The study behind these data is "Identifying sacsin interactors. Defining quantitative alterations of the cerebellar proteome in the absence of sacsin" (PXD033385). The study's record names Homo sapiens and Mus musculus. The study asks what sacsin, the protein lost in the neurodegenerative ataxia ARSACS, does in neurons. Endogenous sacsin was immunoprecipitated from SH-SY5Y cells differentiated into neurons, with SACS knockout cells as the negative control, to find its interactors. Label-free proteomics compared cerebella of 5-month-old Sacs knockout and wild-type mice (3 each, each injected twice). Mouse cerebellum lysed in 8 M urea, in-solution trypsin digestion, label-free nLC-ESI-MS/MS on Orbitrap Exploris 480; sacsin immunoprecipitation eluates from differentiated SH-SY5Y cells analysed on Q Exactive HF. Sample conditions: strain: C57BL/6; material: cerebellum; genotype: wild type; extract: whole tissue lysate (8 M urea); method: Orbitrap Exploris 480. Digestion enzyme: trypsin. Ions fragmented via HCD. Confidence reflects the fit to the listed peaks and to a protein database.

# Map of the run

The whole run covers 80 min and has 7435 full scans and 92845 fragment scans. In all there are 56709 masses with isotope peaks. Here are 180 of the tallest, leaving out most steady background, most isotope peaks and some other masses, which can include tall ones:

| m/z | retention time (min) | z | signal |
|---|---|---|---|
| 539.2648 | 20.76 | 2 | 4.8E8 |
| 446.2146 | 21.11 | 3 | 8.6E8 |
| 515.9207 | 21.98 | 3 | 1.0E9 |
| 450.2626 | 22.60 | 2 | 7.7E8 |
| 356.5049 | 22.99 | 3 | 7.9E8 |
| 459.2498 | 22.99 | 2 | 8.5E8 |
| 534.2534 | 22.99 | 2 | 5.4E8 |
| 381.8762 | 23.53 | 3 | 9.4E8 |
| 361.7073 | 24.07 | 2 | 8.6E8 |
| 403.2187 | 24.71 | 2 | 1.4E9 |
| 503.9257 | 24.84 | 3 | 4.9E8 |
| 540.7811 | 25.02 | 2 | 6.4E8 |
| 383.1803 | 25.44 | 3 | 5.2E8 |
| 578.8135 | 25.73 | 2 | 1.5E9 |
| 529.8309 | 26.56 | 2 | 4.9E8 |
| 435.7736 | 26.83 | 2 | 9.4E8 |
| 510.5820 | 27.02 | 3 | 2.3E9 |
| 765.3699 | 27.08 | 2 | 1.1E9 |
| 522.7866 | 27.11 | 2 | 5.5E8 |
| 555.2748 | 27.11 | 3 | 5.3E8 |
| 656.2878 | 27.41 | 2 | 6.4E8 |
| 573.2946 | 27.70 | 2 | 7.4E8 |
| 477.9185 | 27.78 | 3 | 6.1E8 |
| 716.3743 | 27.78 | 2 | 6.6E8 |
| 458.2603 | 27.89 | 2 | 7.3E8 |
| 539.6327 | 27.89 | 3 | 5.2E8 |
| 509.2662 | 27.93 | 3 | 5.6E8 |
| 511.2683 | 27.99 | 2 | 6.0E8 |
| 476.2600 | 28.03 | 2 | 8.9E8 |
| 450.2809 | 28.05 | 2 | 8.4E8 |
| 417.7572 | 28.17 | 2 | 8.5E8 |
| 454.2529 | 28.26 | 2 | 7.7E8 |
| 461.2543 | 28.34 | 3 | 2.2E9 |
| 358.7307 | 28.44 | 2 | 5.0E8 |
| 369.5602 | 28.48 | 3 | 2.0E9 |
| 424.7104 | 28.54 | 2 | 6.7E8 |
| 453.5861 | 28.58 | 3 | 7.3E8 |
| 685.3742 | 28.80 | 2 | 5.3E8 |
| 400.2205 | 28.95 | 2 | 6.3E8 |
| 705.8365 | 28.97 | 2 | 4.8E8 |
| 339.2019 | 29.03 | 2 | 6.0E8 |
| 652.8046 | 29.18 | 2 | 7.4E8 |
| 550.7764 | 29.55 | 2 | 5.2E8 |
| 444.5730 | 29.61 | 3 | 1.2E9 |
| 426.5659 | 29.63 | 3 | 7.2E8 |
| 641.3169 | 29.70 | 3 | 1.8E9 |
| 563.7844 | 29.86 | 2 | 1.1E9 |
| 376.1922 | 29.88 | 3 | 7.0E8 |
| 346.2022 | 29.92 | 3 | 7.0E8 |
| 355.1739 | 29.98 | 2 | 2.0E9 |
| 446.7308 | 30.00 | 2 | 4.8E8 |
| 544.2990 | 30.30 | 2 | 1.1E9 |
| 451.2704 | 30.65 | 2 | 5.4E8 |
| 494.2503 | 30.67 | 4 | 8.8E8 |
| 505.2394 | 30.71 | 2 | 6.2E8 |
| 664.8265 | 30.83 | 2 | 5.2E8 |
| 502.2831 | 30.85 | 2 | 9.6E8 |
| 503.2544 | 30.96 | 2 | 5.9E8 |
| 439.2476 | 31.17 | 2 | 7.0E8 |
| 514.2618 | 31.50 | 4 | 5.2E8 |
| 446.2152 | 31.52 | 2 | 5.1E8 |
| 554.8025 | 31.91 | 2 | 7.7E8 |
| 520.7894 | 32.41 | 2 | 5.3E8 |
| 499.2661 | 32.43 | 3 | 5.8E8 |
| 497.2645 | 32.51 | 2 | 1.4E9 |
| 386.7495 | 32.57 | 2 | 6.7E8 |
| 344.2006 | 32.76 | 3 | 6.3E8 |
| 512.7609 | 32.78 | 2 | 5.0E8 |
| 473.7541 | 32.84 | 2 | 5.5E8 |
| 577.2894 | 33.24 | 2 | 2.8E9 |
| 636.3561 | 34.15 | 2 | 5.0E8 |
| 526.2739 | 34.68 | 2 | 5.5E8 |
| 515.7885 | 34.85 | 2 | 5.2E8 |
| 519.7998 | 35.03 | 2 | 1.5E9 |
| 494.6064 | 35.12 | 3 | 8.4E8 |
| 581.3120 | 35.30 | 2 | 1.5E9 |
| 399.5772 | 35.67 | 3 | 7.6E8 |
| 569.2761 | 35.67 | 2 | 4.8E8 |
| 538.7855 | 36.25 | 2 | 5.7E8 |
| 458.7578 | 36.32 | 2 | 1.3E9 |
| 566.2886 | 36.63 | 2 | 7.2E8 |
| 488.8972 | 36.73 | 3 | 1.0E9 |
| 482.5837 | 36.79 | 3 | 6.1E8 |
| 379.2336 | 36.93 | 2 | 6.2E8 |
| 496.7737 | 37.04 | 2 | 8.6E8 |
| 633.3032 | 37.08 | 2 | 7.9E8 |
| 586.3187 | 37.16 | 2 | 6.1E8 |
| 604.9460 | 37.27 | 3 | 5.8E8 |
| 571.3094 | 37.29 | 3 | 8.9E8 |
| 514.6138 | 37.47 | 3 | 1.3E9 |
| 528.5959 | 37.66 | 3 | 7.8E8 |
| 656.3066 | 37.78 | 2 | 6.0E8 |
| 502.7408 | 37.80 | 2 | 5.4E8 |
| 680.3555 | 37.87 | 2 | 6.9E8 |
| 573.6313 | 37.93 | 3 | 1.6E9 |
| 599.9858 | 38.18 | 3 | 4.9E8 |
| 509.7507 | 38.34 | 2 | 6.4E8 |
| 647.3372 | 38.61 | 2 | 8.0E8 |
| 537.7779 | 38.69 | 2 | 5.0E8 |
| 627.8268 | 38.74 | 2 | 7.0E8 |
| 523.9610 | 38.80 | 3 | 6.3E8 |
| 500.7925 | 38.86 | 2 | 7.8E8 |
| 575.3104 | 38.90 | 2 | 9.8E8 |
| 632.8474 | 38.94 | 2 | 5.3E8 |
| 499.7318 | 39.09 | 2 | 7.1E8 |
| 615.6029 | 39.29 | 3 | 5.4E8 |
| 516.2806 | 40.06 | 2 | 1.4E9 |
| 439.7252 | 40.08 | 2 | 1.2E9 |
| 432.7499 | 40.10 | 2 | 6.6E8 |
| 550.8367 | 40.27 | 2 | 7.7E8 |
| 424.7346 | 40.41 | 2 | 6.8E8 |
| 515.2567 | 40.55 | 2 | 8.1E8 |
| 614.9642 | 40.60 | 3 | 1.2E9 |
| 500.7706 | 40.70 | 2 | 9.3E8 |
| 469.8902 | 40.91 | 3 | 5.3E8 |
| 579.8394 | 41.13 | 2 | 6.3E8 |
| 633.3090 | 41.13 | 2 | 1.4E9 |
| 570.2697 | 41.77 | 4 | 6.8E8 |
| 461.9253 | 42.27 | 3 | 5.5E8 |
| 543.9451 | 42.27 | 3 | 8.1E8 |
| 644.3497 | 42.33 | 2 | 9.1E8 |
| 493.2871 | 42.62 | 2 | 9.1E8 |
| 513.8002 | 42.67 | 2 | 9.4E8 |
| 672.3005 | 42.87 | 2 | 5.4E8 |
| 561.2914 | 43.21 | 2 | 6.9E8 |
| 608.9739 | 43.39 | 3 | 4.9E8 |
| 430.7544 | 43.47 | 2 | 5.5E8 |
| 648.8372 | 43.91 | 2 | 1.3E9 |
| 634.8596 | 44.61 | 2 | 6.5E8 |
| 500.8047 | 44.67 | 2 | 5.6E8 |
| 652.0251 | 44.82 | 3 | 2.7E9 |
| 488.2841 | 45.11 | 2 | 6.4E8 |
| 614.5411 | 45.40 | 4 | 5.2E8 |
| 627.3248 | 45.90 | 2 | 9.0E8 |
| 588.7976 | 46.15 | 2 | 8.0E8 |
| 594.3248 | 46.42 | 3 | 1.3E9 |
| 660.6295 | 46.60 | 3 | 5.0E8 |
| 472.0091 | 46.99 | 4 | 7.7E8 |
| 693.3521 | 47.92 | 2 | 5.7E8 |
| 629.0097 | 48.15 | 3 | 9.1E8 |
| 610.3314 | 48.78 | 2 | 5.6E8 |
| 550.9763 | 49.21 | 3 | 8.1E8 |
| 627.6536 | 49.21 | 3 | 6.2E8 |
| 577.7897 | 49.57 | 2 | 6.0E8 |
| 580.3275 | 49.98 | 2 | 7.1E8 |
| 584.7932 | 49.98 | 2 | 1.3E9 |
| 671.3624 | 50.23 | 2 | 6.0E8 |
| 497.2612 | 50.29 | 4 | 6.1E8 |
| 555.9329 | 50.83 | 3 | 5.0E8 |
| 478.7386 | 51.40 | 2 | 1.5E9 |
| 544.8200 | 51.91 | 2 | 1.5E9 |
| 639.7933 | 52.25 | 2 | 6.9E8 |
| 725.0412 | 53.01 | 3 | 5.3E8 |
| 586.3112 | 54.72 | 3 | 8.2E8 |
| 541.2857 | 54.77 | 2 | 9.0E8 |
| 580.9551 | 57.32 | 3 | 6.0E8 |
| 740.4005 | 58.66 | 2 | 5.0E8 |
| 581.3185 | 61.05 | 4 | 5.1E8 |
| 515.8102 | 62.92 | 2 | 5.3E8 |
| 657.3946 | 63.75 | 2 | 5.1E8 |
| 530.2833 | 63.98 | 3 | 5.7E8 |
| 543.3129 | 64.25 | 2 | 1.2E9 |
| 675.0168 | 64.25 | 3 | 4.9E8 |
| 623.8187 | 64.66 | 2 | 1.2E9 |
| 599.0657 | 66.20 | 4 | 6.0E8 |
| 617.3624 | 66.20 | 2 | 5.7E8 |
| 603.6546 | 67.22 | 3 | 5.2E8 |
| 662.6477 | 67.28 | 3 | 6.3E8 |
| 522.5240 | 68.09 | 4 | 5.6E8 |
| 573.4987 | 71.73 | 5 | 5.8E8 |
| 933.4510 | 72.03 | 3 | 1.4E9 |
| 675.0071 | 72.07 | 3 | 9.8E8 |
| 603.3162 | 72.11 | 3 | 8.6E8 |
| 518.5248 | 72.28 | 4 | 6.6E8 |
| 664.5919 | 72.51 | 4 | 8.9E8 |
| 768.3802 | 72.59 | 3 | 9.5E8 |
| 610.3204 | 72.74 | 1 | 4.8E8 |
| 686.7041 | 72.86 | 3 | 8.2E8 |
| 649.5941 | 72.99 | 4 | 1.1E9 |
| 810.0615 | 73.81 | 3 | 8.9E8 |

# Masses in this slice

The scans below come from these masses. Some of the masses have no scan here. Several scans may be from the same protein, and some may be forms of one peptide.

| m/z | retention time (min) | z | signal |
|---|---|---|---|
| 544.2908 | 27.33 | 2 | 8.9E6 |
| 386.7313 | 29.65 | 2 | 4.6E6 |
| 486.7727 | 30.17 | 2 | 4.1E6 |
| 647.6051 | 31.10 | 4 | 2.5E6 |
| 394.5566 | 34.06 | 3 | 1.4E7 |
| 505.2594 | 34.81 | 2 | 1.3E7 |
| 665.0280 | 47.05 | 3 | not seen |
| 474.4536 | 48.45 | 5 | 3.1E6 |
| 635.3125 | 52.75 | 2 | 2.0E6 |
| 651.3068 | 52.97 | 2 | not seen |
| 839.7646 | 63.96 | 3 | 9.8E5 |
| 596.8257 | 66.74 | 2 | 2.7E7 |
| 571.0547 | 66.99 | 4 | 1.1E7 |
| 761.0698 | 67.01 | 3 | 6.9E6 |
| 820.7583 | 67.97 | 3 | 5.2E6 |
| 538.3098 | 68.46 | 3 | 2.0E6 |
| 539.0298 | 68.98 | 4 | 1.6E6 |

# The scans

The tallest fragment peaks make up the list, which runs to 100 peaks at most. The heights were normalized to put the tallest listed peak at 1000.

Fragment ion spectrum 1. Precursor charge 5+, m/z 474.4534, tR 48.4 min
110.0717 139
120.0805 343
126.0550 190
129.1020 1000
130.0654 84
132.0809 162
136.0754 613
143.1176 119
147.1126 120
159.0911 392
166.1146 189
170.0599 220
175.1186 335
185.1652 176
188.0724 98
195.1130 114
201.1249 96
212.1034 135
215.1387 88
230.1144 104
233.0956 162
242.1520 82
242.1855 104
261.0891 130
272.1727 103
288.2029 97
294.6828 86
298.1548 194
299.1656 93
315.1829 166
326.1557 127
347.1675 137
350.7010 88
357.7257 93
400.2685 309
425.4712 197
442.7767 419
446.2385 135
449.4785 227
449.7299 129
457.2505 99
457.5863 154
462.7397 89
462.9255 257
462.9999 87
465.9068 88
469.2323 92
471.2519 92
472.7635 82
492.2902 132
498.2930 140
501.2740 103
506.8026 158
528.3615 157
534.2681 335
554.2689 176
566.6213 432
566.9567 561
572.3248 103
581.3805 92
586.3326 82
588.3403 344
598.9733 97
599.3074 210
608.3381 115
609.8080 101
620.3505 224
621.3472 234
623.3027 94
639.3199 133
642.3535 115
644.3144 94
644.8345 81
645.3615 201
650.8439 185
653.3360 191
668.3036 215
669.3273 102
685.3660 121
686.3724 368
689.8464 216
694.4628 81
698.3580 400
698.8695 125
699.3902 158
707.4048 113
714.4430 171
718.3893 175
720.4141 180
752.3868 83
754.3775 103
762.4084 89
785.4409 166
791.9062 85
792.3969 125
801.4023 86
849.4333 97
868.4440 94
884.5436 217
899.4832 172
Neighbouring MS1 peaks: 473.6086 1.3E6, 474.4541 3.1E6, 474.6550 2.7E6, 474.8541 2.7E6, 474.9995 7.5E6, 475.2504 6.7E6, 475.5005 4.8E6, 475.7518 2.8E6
Hits: {"WKPPMIDNPNYQGIWKPRK": 0.99}
Annotated peaks: y1 (147.1126) | y3 (400.2685) | y4 (528.3615) | y5 (714.4430) | y5(2+) (357.7257) | y7 (884.5436) | y7(2+) (442.7767) | y8(2+) (506.8026) | y9(2+) (588.3403) | y10(2+) (645.3615) | y11(3+) (462.9255) | y17(3+) (685.3660) | b2 (315.1829) | b7 (868.4440) | y1-18 (129.1020) | y8-17(2+) (498.2930) | b2-17 (298.1548) | b5-17 (623.3027) | PPM internal (326.1557) | PPMID internal (554.2689) | immonium Y (136.0754) | immonium W (159.0911)

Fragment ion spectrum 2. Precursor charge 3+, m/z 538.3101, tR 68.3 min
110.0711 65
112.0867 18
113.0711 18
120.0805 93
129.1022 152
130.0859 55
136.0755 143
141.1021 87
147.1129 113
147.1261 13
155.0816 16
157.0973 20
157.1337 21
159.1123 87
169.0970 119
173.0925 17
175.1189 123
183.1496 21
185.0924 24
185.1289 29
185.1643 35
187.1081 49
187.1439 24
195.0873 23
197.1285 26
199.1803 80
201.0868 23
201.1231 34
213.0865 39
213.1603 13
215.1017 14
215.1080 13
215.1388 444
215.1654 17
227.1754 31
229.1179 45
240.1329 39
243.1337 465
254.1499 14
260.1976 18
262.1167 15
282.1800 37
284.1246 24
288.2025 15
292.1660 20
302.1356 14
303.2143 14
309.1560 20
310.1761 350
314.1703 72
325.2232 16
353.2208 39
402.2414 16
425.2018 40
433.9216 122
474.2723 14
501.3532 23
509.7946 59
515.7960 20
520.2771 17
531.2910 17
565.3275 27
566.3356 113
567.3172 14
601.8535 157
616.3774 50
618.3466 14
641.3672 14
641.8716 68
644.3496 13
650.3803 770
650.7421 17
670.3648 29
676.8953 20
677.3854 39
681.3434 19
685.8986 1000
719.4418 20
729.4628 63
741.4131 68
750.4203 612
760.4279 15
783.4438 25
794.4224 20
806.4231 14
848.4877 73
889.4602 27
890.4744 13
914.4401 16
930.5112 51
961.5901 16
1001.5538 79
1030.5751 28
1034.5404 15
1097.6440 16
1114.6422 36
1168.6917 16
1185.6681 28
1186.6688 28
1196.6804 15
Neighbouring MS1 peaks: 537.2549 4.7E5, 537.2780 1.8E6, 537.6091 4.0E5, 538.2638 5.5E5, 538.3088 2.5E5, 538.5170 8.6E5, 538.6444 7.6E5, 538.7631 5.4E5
Hits: {"IEAPALAFLRENLR": 0.99}
Annotated peaks: y1 (175.1189) | y2 (288.2025) | y3 (402.2414) | y4 (531.2910) | y7(2+) (474.2723) | y8(2+) (509.7946) | y9(2+) (566.3356) | y10(2+) (601.8535) | y11(2+) (650.3803) | y11(3+) (433.9216) | y12(2+) (685.8986) | y13(2+) (750.4203) | b2 (243.1337) | b3 (314.1703) | y5-17 (670.3648) | y6-17 (783.4438) | y7-17 (930.5112) | y8-17 (1001.5538) | y9-17 (1114.6422) | y10-17 (1185.6681) | y11-17(2+) (641.8716) | y12-18(2+) (676.8953) | y12-17(2+) (677.3854) | y13-18(2+) (741.4131) | a2 (215.1388) | AP-28 internal (141.1021) | AL-28 internal (157.1337) | AP internal (169.0970) | EA-28 internal (173.0925) | AL internal (185.1289) | EA internal (201.0868) | APA internal (240.1329) | PAL internal (282.1800) | APAL internal (353.2208) | immonium R-17 (112.0867) | immonium F (120.0805) | y10-17 13C (1186.6688)

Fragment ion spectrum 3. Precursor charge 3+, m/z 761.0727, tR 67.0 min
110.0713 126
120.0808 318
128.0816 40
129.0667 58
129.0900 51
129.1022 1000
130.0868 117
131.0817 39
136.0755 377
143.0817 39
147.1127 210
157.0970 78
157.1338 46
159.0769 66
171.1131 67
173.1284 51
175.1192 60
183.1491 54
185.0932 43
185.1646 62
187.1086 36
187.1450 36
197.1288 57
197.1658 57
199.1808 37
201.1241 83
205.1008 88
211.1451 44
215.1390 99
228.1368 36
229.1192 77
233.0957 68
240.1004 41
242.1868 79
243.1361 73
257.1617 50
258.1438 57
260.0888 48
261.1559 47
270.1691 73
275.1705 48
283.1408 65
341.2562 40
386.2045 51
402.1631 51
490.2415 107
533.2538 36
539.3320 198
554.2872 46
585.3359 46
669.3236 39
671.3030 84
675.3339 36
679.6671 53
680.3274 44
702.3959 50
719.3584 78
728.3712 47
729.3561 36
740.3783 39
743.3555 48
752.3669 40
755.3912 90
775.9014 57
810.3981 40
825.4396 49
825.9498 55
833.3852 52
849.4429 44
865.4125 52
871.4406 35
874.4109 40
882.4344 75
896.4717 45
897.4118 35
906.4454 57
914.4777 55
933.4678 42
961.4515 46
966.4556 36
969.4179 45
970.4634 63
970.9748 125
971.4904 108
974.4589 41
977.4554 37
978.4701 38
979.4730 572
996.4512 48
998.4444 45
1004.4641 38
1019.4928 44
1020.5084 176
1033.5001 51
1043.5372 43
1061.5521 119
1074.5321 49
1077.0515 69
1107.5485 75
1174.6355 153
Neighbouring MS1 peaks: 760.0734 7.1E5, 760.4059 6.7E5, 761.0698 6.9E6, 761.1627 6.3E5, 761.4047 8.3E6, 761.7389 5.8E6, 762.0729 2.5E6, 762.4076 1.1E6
Hits: {"KLVEDLESFLKPYSVEEQK": 0.99}
Annotated peaks: y1 (147.1127) | y2 (275.1705) | y4 (533.2538) | y6 (719.3584) | y7 (882.4344) | y8 (979.4730) | y8(2+) (490.2415) | y9 (1107.5485) | y9(2+) (554.2872) | y15(2+) (906.4454) | y16(2+) (970.9748) | y17(2+) (1020.5084) | y18(2+) (1077.0515) | b2 (242.1868) | b3 (341.2562) | b8 (914.4777) | b9 (1061.5521) | b10 (1174.6355) | b14(2+) (825.4396) | y1-18 (129.1022) | y1-17 (130.0868) | y2-18 (257.1617) | y2-17 (258.1438) | y3-18 (386.2045) | y8-18 (961.4515) | b8-18 (896.4717) | b9-18 (1043.5372) | parent-17(3+) (755.3912) | SV internal (187.1086) | VE-28 internal (201.1241) | LE-28 internal (215.1390) | VE internal (229.1192) | LE internal (243.1361) | immonium F (120.0808) | immonium Y (136.0755)

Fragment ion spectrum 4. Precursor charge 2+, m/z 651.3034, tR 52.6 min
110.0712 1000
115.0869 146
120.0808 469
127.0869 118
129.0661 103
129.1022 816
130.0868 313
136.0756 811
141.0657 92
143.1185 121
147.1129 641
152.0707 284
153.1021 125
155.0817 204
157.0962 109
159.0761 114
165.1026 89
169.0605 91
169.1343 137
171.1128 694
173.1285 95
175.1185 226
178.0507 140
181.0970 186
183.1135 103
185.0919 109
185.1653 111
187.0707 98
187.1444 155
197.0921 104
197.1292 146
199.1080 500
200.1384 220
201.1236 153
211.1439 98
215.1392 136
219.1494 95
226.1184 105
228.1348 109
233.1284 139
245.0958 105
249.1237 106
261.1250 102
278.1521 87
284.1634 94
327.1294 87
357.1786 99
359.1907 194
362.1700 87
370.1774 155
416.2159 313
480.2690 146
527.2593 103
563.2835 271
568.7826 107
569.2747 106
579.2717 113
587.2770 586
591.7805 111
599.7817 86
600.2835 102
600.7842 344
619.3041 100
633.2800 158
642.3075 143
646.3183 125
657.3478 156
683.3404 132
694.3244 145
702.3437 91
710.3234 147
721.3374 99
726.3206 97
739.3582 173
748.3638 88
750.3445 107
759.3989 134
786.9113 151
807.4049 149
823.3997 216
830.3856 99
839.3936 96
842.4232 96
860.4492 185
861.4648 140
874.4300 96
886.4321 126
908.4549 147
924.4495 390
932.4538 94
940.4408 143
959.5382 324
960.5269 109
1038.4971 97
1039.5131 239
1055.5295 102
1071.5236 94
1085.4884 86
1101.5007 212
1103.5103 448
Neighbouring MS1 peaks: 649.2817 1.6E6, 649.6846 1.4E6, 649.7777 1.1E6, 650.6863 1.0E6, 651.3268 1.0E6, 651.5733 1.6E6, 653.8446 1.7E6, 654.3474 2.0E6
Hits: {"TPYTIM[Dioxidation]FGPDK": 0.70, "other": 0.30}
Annotated peaks: y1 (147.1129) | y3 (359.1907) | y4 (416.2159) | y5 (563.2835) | y6 (726.3206) | y7 (839.3936) | y8 (940.4408) | y9 (1103.5103) | y10(2+) (600.7842) | b2 (199.1080) | b3 (362.1700) | y1-18 (129.1022) | y1-17 (130.0868) | y9-18 (1085.4884) | y10-18(2+) (591.7805) | b2-18 (181.0970) | a2 (171.1128) | parent-18(2+) (642.3075) | immonium F (120.0808) | immonium Y (136.0756)

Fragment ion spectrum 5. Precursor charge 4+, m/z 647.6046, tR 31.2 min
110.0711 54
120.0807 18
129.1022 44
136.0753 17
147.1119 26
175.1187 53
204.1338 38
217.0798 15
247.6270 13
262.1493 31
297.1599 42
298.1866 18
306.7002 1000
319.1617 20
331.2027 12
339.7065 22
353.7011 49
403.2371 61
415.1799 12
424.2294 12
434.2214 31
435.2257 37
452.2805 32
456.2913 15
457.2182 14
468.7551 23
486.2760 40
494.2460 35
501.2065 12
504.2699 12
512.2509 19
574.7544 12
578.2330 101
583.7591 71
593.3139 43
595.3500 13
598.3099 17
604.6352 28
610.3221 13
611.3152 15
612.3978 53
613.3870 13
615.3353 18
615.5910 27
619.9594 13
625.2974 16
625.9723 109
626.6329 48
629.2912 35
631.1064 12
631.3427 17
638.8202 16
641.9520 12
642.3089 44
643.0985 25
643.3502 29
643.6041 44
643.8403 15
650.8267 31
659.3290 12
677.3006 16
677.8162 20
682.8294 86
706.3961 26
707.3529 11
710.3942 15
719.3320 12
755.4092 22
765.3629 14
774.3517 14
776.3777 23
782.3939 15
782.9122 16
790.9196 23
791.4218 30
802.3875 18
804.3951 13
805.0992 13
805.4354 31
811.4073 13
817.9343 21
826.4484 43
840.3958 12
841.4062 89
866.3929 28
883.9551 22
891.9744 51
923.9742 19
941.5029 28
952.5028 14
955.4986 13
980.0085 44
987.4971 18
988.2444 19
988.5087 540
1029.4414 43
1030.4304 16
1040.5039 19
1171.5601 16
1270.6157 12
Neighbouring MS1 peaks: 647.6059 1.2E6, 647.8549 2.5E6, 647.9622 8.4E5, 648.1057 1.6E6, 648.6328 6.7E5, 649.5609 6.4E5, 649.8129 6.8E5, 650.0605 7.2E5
Hits: {"Q[Deamidated]RAHVIVMAATNRPNSIDPALRR": 0.75, "other": 0.25}
Annotated peaks: y1 (175.1187) | y5 (612.3978) | y5(2+) (306.7002) | y13(2+) (755.4092) | y15(2+) (826.4484) | y16(2+) (891.9744) | y17(2+) (941.5029) | b4 (494.2460) | b4(2+) (247.6270) | b5 (593.3139) | b5(2+) (297.1599) | b6 (706.3961) | b6(2+) (353.7011) | b7(2+) (403.2371) | b8(2+) (468.7551) | b9(2+) (504.2699) | b18(2+) (988.5087) | b22(3+) (805.0992) | y5-17(2+) (298.1866) | y6-17 (710.3942) | y15-17(2+) (817.9343) | b12-17(2+) (638.8202) | b18-17(2+) (980.0085) | parent-18(4+) (643.0985) | parent-17(4+) (643.3502) | immonium H (110.0711) | parent-17(4+) 13C (643.6041) | b22(3+) 13C (805.4354)

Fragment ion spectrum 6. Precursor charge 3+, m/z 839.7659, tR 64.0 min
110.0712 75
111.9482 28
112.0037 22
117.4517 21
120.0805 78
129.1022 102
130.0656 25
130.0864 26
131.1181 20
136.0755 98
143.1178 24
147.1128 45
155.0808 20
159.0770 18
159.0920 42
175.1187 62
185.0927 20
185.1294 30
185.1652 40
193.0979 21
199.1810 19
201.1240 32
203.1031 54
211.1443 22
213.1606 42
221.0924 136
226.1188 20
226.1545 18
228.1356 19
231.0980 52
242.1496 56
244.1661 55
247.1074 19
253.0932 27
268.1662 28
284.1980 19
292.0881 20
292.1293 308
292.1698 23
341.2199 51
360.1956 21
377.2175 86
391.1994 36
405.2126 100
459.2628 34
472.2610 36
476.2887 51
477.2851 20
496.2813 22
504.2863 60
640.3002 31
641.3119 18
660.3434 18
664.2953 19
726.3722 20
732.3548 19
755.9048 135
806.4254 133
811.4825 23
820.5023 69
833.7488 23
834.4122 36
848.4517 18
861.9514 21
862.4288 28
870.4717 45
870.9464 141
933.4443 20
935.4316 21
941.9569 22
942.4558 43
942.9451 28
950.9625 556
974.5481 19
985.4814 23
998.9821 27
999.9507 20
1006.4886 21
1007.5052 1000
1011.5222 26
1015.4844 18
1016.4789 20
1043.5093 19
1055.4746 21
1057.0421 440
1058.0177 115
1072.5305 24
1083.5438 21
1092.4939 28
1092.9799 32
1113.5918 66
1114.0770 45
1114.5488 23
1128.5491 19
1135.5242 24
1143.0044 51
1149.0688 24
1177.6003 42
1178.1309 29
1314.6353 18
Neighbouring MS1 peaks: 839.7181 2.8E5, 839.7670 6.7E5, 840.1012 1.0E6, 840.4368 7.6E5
Hits: {"YGALVIC[Carbamidomethyl]ETPEQIANLEEVGRR": 0.90}
Annotated peaks: y1 (175.1187) | y13(2+) (755.9048) | y14(2+) (806.4254) | y15(2+) (870.9464) | y16(2+) (950.9625) | y18(2+) (1057.0421) | y19(2+) (1113.5918) | y21(2+) (1177.6003) | b2 (221.0924) | b3 (292.1293) | b4 (405.2126) | b5 (504.2863) | y15-18(2+) (861.9514) | y15-17(2+) (862.4288) | y16-18(2+) (941.9569) | y16-17(2+) (942.4558) | y17-17(2+) (998.9821) | a2 (193.0979) | a4 (377.2175) | a5 (476.2887) | AL internal (185.1294) | LV-28 internal (185.1652) | ET-28 internal (203.1031) | LV internal (213.1606) | NL internal (228.1356) | ET internal (231.0980) | QI internal (242.1496) | ALV internal (284.1980) | GALV internal (341.2199) | immonium Y (136.0755)

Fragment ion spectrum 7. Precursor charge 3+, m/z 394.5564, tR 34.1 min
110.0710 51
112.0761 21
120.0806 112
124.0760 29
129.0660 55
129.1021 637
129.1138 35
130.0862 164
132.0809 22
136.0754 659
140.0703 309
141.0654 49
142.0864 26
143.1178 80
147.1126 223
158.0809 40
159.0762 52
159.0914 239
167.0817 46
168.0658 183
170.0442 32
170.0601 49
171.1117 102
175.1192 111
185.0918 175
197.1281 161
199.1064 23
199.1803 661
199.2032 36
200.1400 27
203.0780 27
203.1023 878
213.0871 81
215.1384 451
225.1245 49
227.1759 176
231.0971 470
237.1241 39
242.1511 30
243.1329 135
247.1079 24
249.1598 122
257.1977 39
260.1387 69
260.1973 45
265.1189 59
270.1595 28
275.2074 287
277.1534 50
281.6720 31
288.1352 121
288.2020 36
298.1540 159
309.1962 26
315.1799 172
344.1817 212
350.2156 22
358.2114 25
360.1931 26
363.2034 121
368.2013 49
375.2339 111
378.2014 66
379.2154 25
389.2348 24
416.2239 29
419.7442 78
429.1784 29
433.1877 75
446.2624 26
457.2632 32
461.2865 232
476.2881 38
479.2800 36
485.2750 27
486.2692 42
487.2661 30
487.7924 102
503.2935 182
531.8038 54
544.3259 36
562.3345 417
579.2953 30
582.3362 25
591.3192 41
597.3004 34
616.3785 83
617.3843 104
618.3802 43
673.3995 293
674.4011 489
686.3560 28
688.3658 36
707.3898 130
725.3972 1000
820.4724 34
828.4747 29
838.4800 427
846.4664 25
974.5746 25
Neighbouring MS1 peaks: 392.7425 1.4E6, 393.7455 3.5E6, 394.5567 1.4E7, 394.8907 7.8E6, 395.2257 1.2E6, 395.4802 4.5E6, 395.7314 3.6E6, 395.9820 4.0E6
Hits: {"TEIIYTWKK": 0.99}
Annotated peaks: y1 (147.1126) | y2 (275.2074) | y3 (461.2865) | y4 (562.3345) | y4(2+) (281.6720) | y5 (725.3972) | y5(2+) (363.2034) | y6 (838.4800) | y6(2+) (419.7442) | y7(2+) (476.2881) | b2 (231.0971) | b3 (344.1817) | b4 (457.2632) | y1-18 (129.1021) | y1-17 (130.0862) | y2-18 (257.1977) | y4-18 (544.3259) | y5-18 (707.3898) | y6-18 (820.4724) | y8-18(2+) (531.8038) | b2-18 (213.0871) | a2 (203.1023) | II-28 internal (199.1803) | EI-28 internal (215.1384) | EI-18 internal (225.1245) | II internal (227.1759) | YT-28 internal (237.1241) | EI internal (243.1329) | YT-18 internal (247.1079) | IY-28 internal (249.1598) | TW-28 internal (260.1387) | YT internal (265.1189) | IY internal (277.1534) | TW internal (288.1352) | WK internal (315.1799) | IYT-18 internal (360.1931) | IYT internal (378.2014) | YTWK internal (579.2953) | immonium Y (136.0754) | immonium W (159.0914)

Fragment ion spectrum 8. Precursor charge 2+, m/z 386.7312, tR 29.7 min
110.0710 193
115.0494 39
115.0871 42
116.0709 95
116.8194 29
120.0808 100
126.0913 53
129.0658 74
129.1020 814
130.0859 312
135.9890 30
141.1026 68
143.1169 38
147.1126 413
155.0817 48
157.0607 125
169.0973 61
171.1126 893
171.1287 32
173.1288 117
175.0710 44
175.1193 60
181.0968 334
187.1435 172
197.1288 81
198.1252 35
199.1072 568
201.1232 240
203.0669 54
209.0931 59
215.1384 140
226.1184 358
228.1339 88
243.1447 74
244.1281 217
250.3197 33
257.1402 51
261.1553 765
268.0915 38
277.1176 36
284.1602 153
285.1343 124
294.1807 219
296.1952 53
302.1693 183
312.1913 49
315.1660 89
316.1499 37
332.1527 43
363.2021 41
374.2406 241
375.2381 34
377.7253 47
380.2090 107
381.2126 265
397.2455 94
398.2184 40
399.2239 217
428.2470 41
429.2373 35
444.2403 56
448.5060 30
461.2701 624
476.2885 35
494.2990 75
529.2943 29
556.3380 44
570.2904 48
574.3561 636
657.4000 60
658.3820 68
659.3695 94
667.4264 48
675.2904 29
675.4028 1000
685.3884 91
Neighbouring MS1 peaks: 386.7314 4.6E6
Hits: {"ITPSQVK": 0.15, "LTPSQVK": 0.15, "other": 0.70}
Annotated peaks (first sequence): y1 (147.1126) | y3 (374.2406) | y4 (461.2701) | y6 (659.3695) | b2 (215.1384) | b3 (312.1913) | b4 (399.2239) | y1-18 (129.1020) | y1-17 (130.0859) | y4-17 (444.2403) | b2-18 (197.1288) | b3-18 (294.1807) | b4-18 (381.2126) | a2 (187.1435) | parent-18(2+) (377.7253) | SQV internal (315.1660)

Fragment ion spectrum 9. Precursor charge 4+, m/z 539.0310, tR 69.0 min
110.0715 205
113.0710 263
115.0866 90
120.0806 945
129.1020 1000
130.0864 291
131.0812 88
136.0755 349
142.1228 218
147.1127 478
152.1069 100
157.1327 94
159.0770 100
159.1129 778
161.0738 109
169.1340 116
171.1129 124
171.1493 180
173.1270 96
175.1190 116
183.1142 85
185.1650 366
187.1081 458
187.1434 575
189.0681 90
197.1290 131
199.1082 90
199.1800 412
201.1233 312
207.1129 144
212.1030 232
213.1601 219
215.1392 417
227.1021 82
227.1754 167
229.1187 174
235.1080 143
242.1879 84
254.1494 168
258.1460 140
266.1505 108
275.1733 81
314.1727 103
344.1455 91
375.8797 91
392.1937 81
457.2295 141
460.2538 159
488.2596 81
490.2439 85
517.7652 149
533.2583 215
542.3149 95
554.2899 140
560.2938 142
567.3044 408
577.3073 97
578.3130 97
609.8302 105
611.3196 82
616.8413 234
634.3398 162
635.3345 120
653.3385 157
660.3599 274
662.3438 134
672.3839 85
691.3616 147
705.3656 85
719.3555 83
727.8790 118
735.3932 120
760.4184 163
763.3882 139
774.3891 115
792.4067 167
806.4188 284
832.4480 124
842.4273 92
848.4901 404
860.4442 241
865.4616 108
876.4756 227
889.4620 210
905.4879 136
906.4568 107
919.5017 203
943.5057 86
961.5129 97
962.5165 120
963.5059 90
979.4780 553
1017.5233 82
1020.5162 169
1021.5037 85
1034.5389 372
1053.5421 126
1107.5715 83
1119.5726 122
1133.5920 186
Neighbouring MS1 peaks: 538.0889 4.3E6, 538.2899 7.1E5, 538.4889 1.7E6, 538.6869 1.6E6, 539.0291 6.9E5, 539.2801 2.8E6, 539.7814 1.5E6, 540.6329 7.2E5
Relative to scan 3, the neutral mass is about 128.10 Da lighter. The peaks in common include that scan's y4, y6, y8, y8(2+), y9, y9(2+), y15(2+) and y17(2+). Moved by the same mass: that scan's b3 to 213.1601 (b2 here).
Hits: {"LVEDLESFLKPYSVEEQK": 0.99}
Annotated peaks: y1 (147.1127) | y2 (275.1733) | y4 (533.2583) | y6 (719.3555) | y8 (979.4780) | y8(2+) (490.2439) | y9 (1107.5715) | y9(2+) (554.2899) | y12(2+) (727.8790) | y13(2+) (792.4067) | y15(2+) (906.4568) | y17(2+) (1020.5162) | b2 (213.1601) | b4 (457.2295) | y1-18 (129.1020) | y1-17 (130.0864) | y2-17 (258.1460) | a2 (185.1650) | VED internal (344.1455) | immonium F (120.0806) | immonium Y (136.0755)

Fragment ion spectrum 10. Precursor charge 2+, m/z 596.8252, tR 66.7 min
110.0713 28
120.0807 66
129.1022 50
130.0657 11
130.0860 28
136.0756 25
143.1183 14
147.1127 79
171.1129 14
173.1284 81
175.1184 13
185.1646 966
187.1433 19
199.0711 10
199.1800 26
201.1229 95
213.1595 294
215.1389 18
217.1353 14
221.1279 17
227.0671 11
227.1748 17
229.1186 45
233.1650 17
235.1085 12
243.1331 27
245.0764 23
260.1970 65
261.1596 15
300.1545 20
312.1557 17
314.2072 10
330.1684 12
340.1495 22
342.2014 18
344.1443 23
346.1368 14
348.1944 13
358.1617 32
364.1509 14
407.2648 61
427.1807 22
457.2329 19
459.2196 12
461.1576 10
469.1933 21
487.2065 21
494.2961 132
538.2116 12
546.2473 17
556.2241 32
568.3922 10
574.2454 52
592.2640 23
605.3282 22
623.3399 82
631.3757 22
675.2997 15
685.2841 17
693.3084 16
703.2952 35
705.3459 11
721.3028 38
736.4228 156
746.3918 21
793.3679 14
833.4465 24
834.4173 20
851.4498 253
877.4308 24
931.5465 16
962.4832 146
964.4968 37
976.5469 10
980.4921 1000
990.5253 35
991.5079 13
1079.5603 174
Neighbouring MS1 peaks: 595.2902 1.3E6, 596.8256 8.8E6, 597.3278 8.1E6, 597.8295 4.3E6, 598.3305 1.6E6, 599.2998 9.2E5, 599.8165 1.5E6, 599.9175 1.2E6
Compared with scan 9, the neutral mass is about 960.46 Da lighter. Shared peaks include scan 9's b2, b4 and y1.
Hits: {"LVEDLESFLK": 0.99}
Annotated peaks: y1 (147.1127) | y2 (260.1970) | y3 (407.2648) | y4 (494.2961) | y5 (623.3399) | y6 (736.4228) | y7 (851.4498) | y8 (980.4921) | y9 (1079.5603) | b2 (213.1595) | b3 (342.2014) | b4 (457.2329) | y1-18 (129.1022) | y1-17 (130.0860) | y5-18 (605.3282) | y7-18 (833.4465) | y7-17 (834.4173) | y8-18 (962.4832) | a2 (185.1646) | a3 (314.2072) | VE-28 internal (201.1229) | LE-28 internal (215.1389) | ED-18 internal (227.0671) | VE internal (229.1186) | FL-28 internal (233.1650) | SF internal (235.1085) | LE internal (243.1331) | ED internal (245.0764) | FL internal (261.1596) | LES-18 internal (312.1557) | LES internal (330.1684) | EDL-18 internal (340.1495) | VED internal (344.1443) | ESF-18 internal (346.1368) | EDL internal (358.1617) | ESF internal (364.1509) | EDLE internal (487.2065) | immonium F (120.0807)

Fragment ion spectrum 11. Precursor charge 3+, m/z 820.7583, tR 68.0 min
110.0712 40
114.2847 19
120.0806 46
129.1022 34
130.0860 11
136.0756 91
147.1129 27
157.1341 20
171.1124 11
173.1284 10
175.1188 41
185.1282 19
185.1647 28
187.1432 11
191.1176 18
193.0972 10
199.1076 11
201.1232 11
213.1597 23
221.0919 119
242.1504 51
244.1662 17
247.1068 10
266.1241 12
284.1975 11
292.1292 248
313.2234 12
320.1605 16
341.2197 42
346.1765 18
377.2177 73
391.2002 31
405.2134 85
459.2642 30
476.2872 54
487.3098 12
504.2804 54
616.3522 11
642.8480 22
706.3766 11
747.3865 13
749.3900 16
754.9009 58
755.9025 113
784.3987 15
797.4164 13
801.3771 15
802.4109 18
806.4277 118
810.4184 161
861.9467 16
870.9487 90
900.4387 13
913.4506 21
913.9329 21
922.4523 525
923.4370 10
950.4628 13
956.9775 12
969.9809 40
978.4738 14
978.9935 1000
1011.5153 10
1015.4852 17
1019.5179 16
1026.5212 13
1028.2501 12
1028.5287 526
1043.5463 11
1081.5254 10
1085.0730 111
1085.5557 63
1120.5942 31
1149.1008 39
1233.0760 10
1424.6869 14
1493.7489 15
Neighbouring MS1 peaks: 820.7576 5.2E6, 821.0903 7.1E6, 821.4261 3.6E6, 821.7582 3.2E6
Against scan 6, this peptide measures about 57.02 Da lighter. Shared peaks include scan 6's b2, b3, b4, b5, y1, y13(2+), y14(2+) and y15(2+). Shifted by that mass, divided by the ion's charge: that scan's y16(2+) to 922.4523, y18(2+) to 1028.5287, y19(2+) to 1085.0730, y21(2+) to 1149.1008.
Hits: {"YGALVICETPEQIANLEEVGRR": 0.99}
Annotated peaks: y1 (175.1188) | y4 (487.3098) | y5 (616.3522) | y11(2+) (642.8480) | y13(2+) (755.9025) | y14(2+) (806.4277) | y15(2+) (870.9487) | y16(2+) (922.4523) | y17(2+) (978.9935) | y18(2+) (1028.5287) | y19(2+) (1085.0730) | y20(2+) (1120.5942) | y21(2+) (1149.1008) | b2 (221.0919) | b3 (292.1292) | b4 (405.2134) | b5 (504.2804) | b9 (950.4628) | y13-17(2+) (747.3865) | y14-18(2+) (797.4164) | y15-18(2+) (861.9467) | y16-18(2+) (913.4506) | y16-17(2+) (913.9329) | y17-18(2+) (969.9809) | y18-18(2+) (1019.5179) | a2 (193.0972) | a4 (377.2177) | a5 (476.2872) | AL-28 internal (157.1341) | TP-28 internal (171.1124) | AL internal (185.1282) | LV-28 internal (185.1647) | TP internal (199.1076) | LV internal (213.1597) | QI internal (242.1504) | ALV internal (284.1975) | GALV internal (341.2197) | immonium Y (136.0756)

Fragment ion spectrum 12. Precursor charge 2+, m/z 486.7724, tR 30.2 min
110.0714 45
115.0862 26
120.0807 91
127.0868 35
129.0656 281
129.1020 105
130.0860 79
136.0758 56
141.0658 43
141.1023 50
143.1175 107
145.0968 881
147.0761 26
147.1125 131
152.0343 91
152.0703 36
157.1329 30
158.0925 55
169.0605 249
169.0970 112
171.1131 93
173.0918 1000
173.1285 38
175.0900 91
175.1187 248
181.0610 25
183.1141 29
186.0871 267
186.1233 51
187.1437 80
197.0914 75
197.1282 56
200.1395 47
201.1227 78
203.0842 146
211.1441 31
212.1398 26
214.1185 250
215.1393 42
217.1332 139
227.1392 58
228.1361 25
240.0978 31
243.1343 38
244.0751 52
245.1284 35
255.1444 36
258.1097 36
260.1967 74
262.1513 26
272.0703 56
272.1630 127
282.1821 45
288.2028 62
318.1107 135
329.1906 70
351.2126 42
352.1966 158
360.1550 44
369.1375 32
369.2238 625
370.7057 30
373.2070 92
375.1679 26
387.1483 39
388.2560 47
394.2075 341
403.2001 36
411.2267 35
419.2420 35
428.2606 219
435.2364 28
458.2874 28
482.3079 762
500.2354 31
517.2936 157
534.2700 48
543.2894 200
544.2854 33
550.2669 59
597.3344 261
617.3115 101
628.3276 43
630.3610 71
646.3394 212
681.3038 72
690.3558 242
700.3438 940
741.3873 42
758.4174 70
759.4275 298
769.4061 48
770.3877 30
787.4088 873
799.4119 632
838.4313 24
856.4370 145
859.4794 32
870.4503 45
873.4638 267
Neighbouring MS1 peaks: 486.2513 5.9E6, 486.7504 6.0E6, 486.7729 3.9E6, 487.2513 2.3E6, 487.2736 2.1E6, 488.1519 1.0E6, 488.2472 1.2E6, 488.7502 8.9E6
Hits: {"VNLEEQLK": 0.90}
Annotated peaks: y1 (147.1125) | y2 (260.1967) | y3 (388.2560) | y4 (517.2936) | y5 (646.3394) | y6 (759.4275) | y7 (873.4638) | b2 (214.1185) | y1-18 (129.1020) | y1-17 (130.0860) | y5-18 (628.3276) | y7-17 (856.4370) | b2-17 (197.0914) | a2 (186.1233)

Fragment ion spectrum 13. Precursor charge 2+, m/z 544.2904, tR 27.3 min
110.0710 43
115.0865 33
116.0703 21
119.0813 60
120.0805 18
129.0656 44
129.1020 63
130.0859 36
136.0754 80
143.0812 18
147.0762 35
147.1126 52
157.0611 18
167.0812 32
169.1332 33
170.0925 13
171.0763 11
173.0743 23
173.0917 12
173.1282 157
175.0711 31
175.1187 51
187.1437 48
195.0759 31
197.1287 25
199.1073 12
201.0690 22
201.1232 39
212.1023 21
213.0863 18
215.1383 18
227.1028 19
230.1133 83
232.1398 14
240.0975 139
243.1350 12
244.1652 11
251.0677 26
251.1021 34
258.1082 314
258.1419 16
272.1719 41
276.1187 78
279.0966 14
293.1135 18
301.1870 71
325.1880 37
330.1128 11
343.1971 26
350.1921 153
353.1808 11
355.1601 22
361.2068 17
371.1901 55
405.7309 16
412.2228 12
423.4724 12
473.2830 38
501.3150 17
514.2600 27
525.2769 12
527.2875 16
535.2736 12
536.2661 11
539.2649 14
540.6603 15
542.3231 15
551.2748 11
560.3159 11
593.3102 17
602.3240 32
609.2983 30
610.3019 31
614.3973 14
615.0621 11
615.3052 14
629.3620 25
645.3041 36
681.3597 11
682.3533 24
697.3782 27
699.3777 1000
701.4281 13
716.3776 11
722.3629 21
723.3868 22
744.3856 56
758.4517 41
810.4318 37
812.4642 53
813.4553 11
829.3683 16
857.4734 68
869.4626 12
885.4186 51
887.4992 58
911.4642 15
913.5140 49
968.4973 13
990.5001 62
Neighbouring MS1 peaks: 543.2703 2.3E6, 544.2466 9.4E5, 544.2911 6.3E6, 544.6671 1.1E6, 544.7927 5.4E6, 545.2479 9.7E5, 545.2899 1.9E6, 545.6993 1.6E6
Hits: {"SSTIPEQLGR": 0.99}
Annotated peaks: y1 (175.1187) | y2 (232.1398) | y4 (473.2830) | y5 (602.3240) | y6 (699.3777) | y6(2+) (350.1921) | y7 (812.4642) | y8 (913.5140) | b2 (175.0711) | b3 (276.1187) | y6-17 (682.3533) | b2-18 (157.0611) | b3-18 (258.1082) | b4-18 (371.1901) | a2 (147.0762) | TI-28 internal (187.1437) | TI-18 internal (197.1287) | PE-28 internal (199.1073) | TI internal (215.1383) | PE internal (227.1028) | PEQ internal (355.1601)

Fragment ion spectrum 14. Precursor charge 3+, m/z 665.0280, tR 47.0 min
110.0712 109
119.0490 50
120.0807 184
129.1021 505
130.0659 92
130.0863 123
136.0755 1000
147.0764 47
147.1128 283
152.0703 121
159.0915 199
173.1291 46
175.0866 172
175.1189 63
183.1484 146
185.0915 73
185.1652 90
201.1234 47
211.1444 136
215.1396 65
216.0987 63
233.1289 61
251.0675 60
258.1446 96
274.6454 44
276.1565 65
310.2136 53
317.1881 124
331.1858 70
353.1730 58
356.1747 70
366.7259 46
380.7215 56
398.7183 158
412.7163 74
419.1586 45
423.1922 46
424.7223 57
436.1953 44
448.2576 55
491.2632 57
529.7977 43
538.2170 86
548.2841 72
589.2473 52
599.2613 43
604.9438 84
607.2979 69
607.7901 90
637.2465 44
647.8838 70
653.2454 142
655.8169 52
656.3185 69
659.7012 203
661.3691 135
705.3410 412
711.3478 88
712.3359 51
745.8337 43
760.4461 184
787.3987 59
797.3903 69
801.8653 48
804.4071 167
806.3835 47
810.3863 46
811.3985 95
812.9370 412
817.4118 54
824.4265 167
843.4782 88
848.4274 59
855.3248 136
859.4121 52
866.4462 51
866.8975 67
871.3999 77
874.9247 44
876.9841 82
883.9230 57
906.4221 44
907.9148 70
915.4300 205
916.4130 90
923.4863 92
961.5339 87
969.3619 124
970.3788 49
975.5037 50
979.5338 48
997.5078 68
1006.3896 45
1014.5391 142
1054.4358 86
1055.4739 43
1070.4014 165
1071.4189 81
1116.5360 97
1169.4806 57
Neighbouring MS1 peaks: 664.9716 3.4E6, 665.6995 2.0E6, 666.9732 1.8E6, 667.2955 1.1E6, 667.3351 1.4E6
Hits: {"KRIS[Phospho]SLTLPIVPSSEASK": 0.35, "KRISS[Phospho]LTLPIVPSSEASK": 0.25, "other": 0.40}
Annotated peaks (first sequence): y1 (147.1128) | y7 (705.3410) | y7(2+) (353.1730) | y8 (804.4071) | y10 (1014.5391) | b7 (866.4462) | b8 (979.5338) | y1-18 (129.1021) | y1-17 (130.0863) | y10-17 (997.5078) | b7-18 (848.4274) | b7-18(2+) (424.7223) | b8-18 (961.5339) | b9-18(2+) (529.7977)

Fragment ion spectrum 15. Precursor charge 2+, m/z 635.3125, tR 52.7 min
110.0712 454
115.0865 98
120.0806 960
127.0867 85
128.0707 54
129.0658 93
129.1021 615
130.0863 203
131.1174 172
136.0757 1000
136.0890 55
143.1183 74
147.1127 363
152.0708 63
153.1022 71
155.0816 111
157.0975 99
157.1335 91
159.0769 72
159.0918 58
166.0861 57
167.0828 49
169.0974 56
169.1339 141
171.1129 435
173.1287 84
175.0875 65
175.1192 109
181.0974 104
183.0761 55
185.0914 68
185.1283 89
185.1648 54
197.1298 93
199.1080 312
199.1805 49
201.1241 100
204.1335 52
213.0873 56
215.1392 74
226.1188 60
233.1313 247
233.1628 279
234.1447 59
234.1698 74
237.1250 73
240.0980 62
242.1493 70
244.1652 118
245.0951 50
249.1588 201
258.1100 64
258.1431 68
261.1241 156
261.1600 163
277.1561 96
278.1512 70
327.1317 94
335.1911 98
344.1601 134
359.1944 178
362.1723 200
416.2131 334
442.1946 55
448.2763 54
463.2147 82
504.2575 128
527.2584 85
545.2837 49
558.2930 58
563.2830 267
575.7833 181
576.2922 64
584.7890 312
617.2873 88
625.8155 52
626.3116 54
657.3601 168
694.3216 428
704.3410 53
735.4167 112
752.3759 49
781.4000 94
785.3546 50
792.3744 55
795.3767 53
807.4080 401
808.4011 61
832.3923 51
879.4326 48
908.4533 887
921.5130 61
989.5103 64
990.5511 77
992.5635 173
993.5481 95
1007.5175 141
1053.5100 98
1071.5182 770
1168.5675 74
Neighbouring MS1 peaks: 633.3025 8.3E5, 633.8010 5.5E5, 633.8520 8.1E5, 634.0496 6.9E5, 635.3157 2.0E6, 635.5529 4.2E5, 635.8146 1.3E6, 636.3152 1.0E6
Hits: {"TPYTIMFGPDK": 0.99}
Annotated peaks: y1 (147.1127) | y3 (359.1944) | y4 (416.2131) | y5 (563.2830) | y6 (694.3216) | y7 (807.4080) | y8 (908.4533) | y9 (1071.5182) | y10 (1168.5675) | y10(2+) (584.7890) | b2 (199.1080) | b3 (362.1723) | b4 (463.2147) | y1-18 (129.1021) | y1-17 (130.0863) | y9-18 (1053.5100) | y9-18(2+) (527.2584) | y10-18(2+) (575.7833) | b2-18 (181.0974) | b3-18 (344.1601) | b5-18 (558.2930) | a2 (171.1129) | parent-18(2+) (626.3116) | GP-28 internal (127.0867) | GP internal (155.0816) | PD-28 internal (185.0914) | TI-18 internal (197.1298) | PD internal (213.0873) | TI internal (215.1392) | PY internal (261.1241) | immonium F (120.0806) | immonium Y (136.0757)

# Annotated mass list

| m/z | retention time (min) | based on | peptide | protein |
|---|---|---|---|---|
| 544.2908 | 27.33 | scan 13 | SSTIPEQLGR | Atp9a |
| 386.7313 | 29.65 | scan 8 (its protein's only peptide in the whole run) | ITPSQVK (only a guess) | VPS8 (or a close relative), if the peptide is right (rests on one peptide) |
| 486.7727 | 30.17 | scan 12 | VNLEEQLK | Rabep1 |
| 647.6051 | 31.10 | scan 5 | Q[Deamidated]RAHVIVMAATNRPNSIDPALRR (uncertain) | Vcp, if the peptide is right |
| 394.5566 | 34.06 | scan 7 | TEIIYTWKK | Gabra6 |
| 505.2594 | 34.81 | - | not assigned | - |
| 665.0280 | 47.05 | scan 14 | KRIS[Phospho]SLTLPIVPSSEASK (only a guess) | Gabra6, if the peptide is right |
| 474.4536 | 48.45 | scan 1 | WKPPMIDNPNYQGIWKPRK | Canx |
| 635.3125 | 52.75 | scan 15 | TPYTIMFGPDK | Canx |
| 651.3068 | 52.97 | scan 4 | TPYTIM[Dioxidation]FGPDK (uncertain) | Canx, if the peptide is right |
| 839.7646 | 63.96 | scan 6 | YGALVIC[Carbamidomethyl]ETPEQIANLEEVGRR | Tsfm |
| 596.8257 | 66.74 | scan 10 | LVEDLESFLK | Atp1b3 |
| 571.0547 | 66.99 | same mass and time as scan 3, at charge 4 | KLVEDLESFLKPYSVEEQK | Atp1b3 |
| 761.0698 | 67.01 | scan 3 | KLVEDLESFLKPYSVEEQK | Atp1b3 |
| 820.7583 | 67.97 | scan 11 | YGALVICETPEQIANLEEVGRR | Tsfm |
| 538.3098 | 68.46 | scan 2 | IEAPALAFLRENLR | Lrrc8a |
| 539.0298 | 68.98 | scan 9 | LVEDLESFLKPYSVEEQK | Atp1b3 |

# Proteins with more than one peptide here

- Scans 1 and 15: 2 peptides of Calnexin (Canx, P35564). These scans cover residues 184-194 and 384-402 of its 591 residues. Scan 4 may belong here too.
- Scans 3, 9 and 10: 3 peptides of Sodium/potassium-transporting ATPase subunit beta-3 (Atp1b3, P97370). These scans cover residues 105-123 of its 278 residues.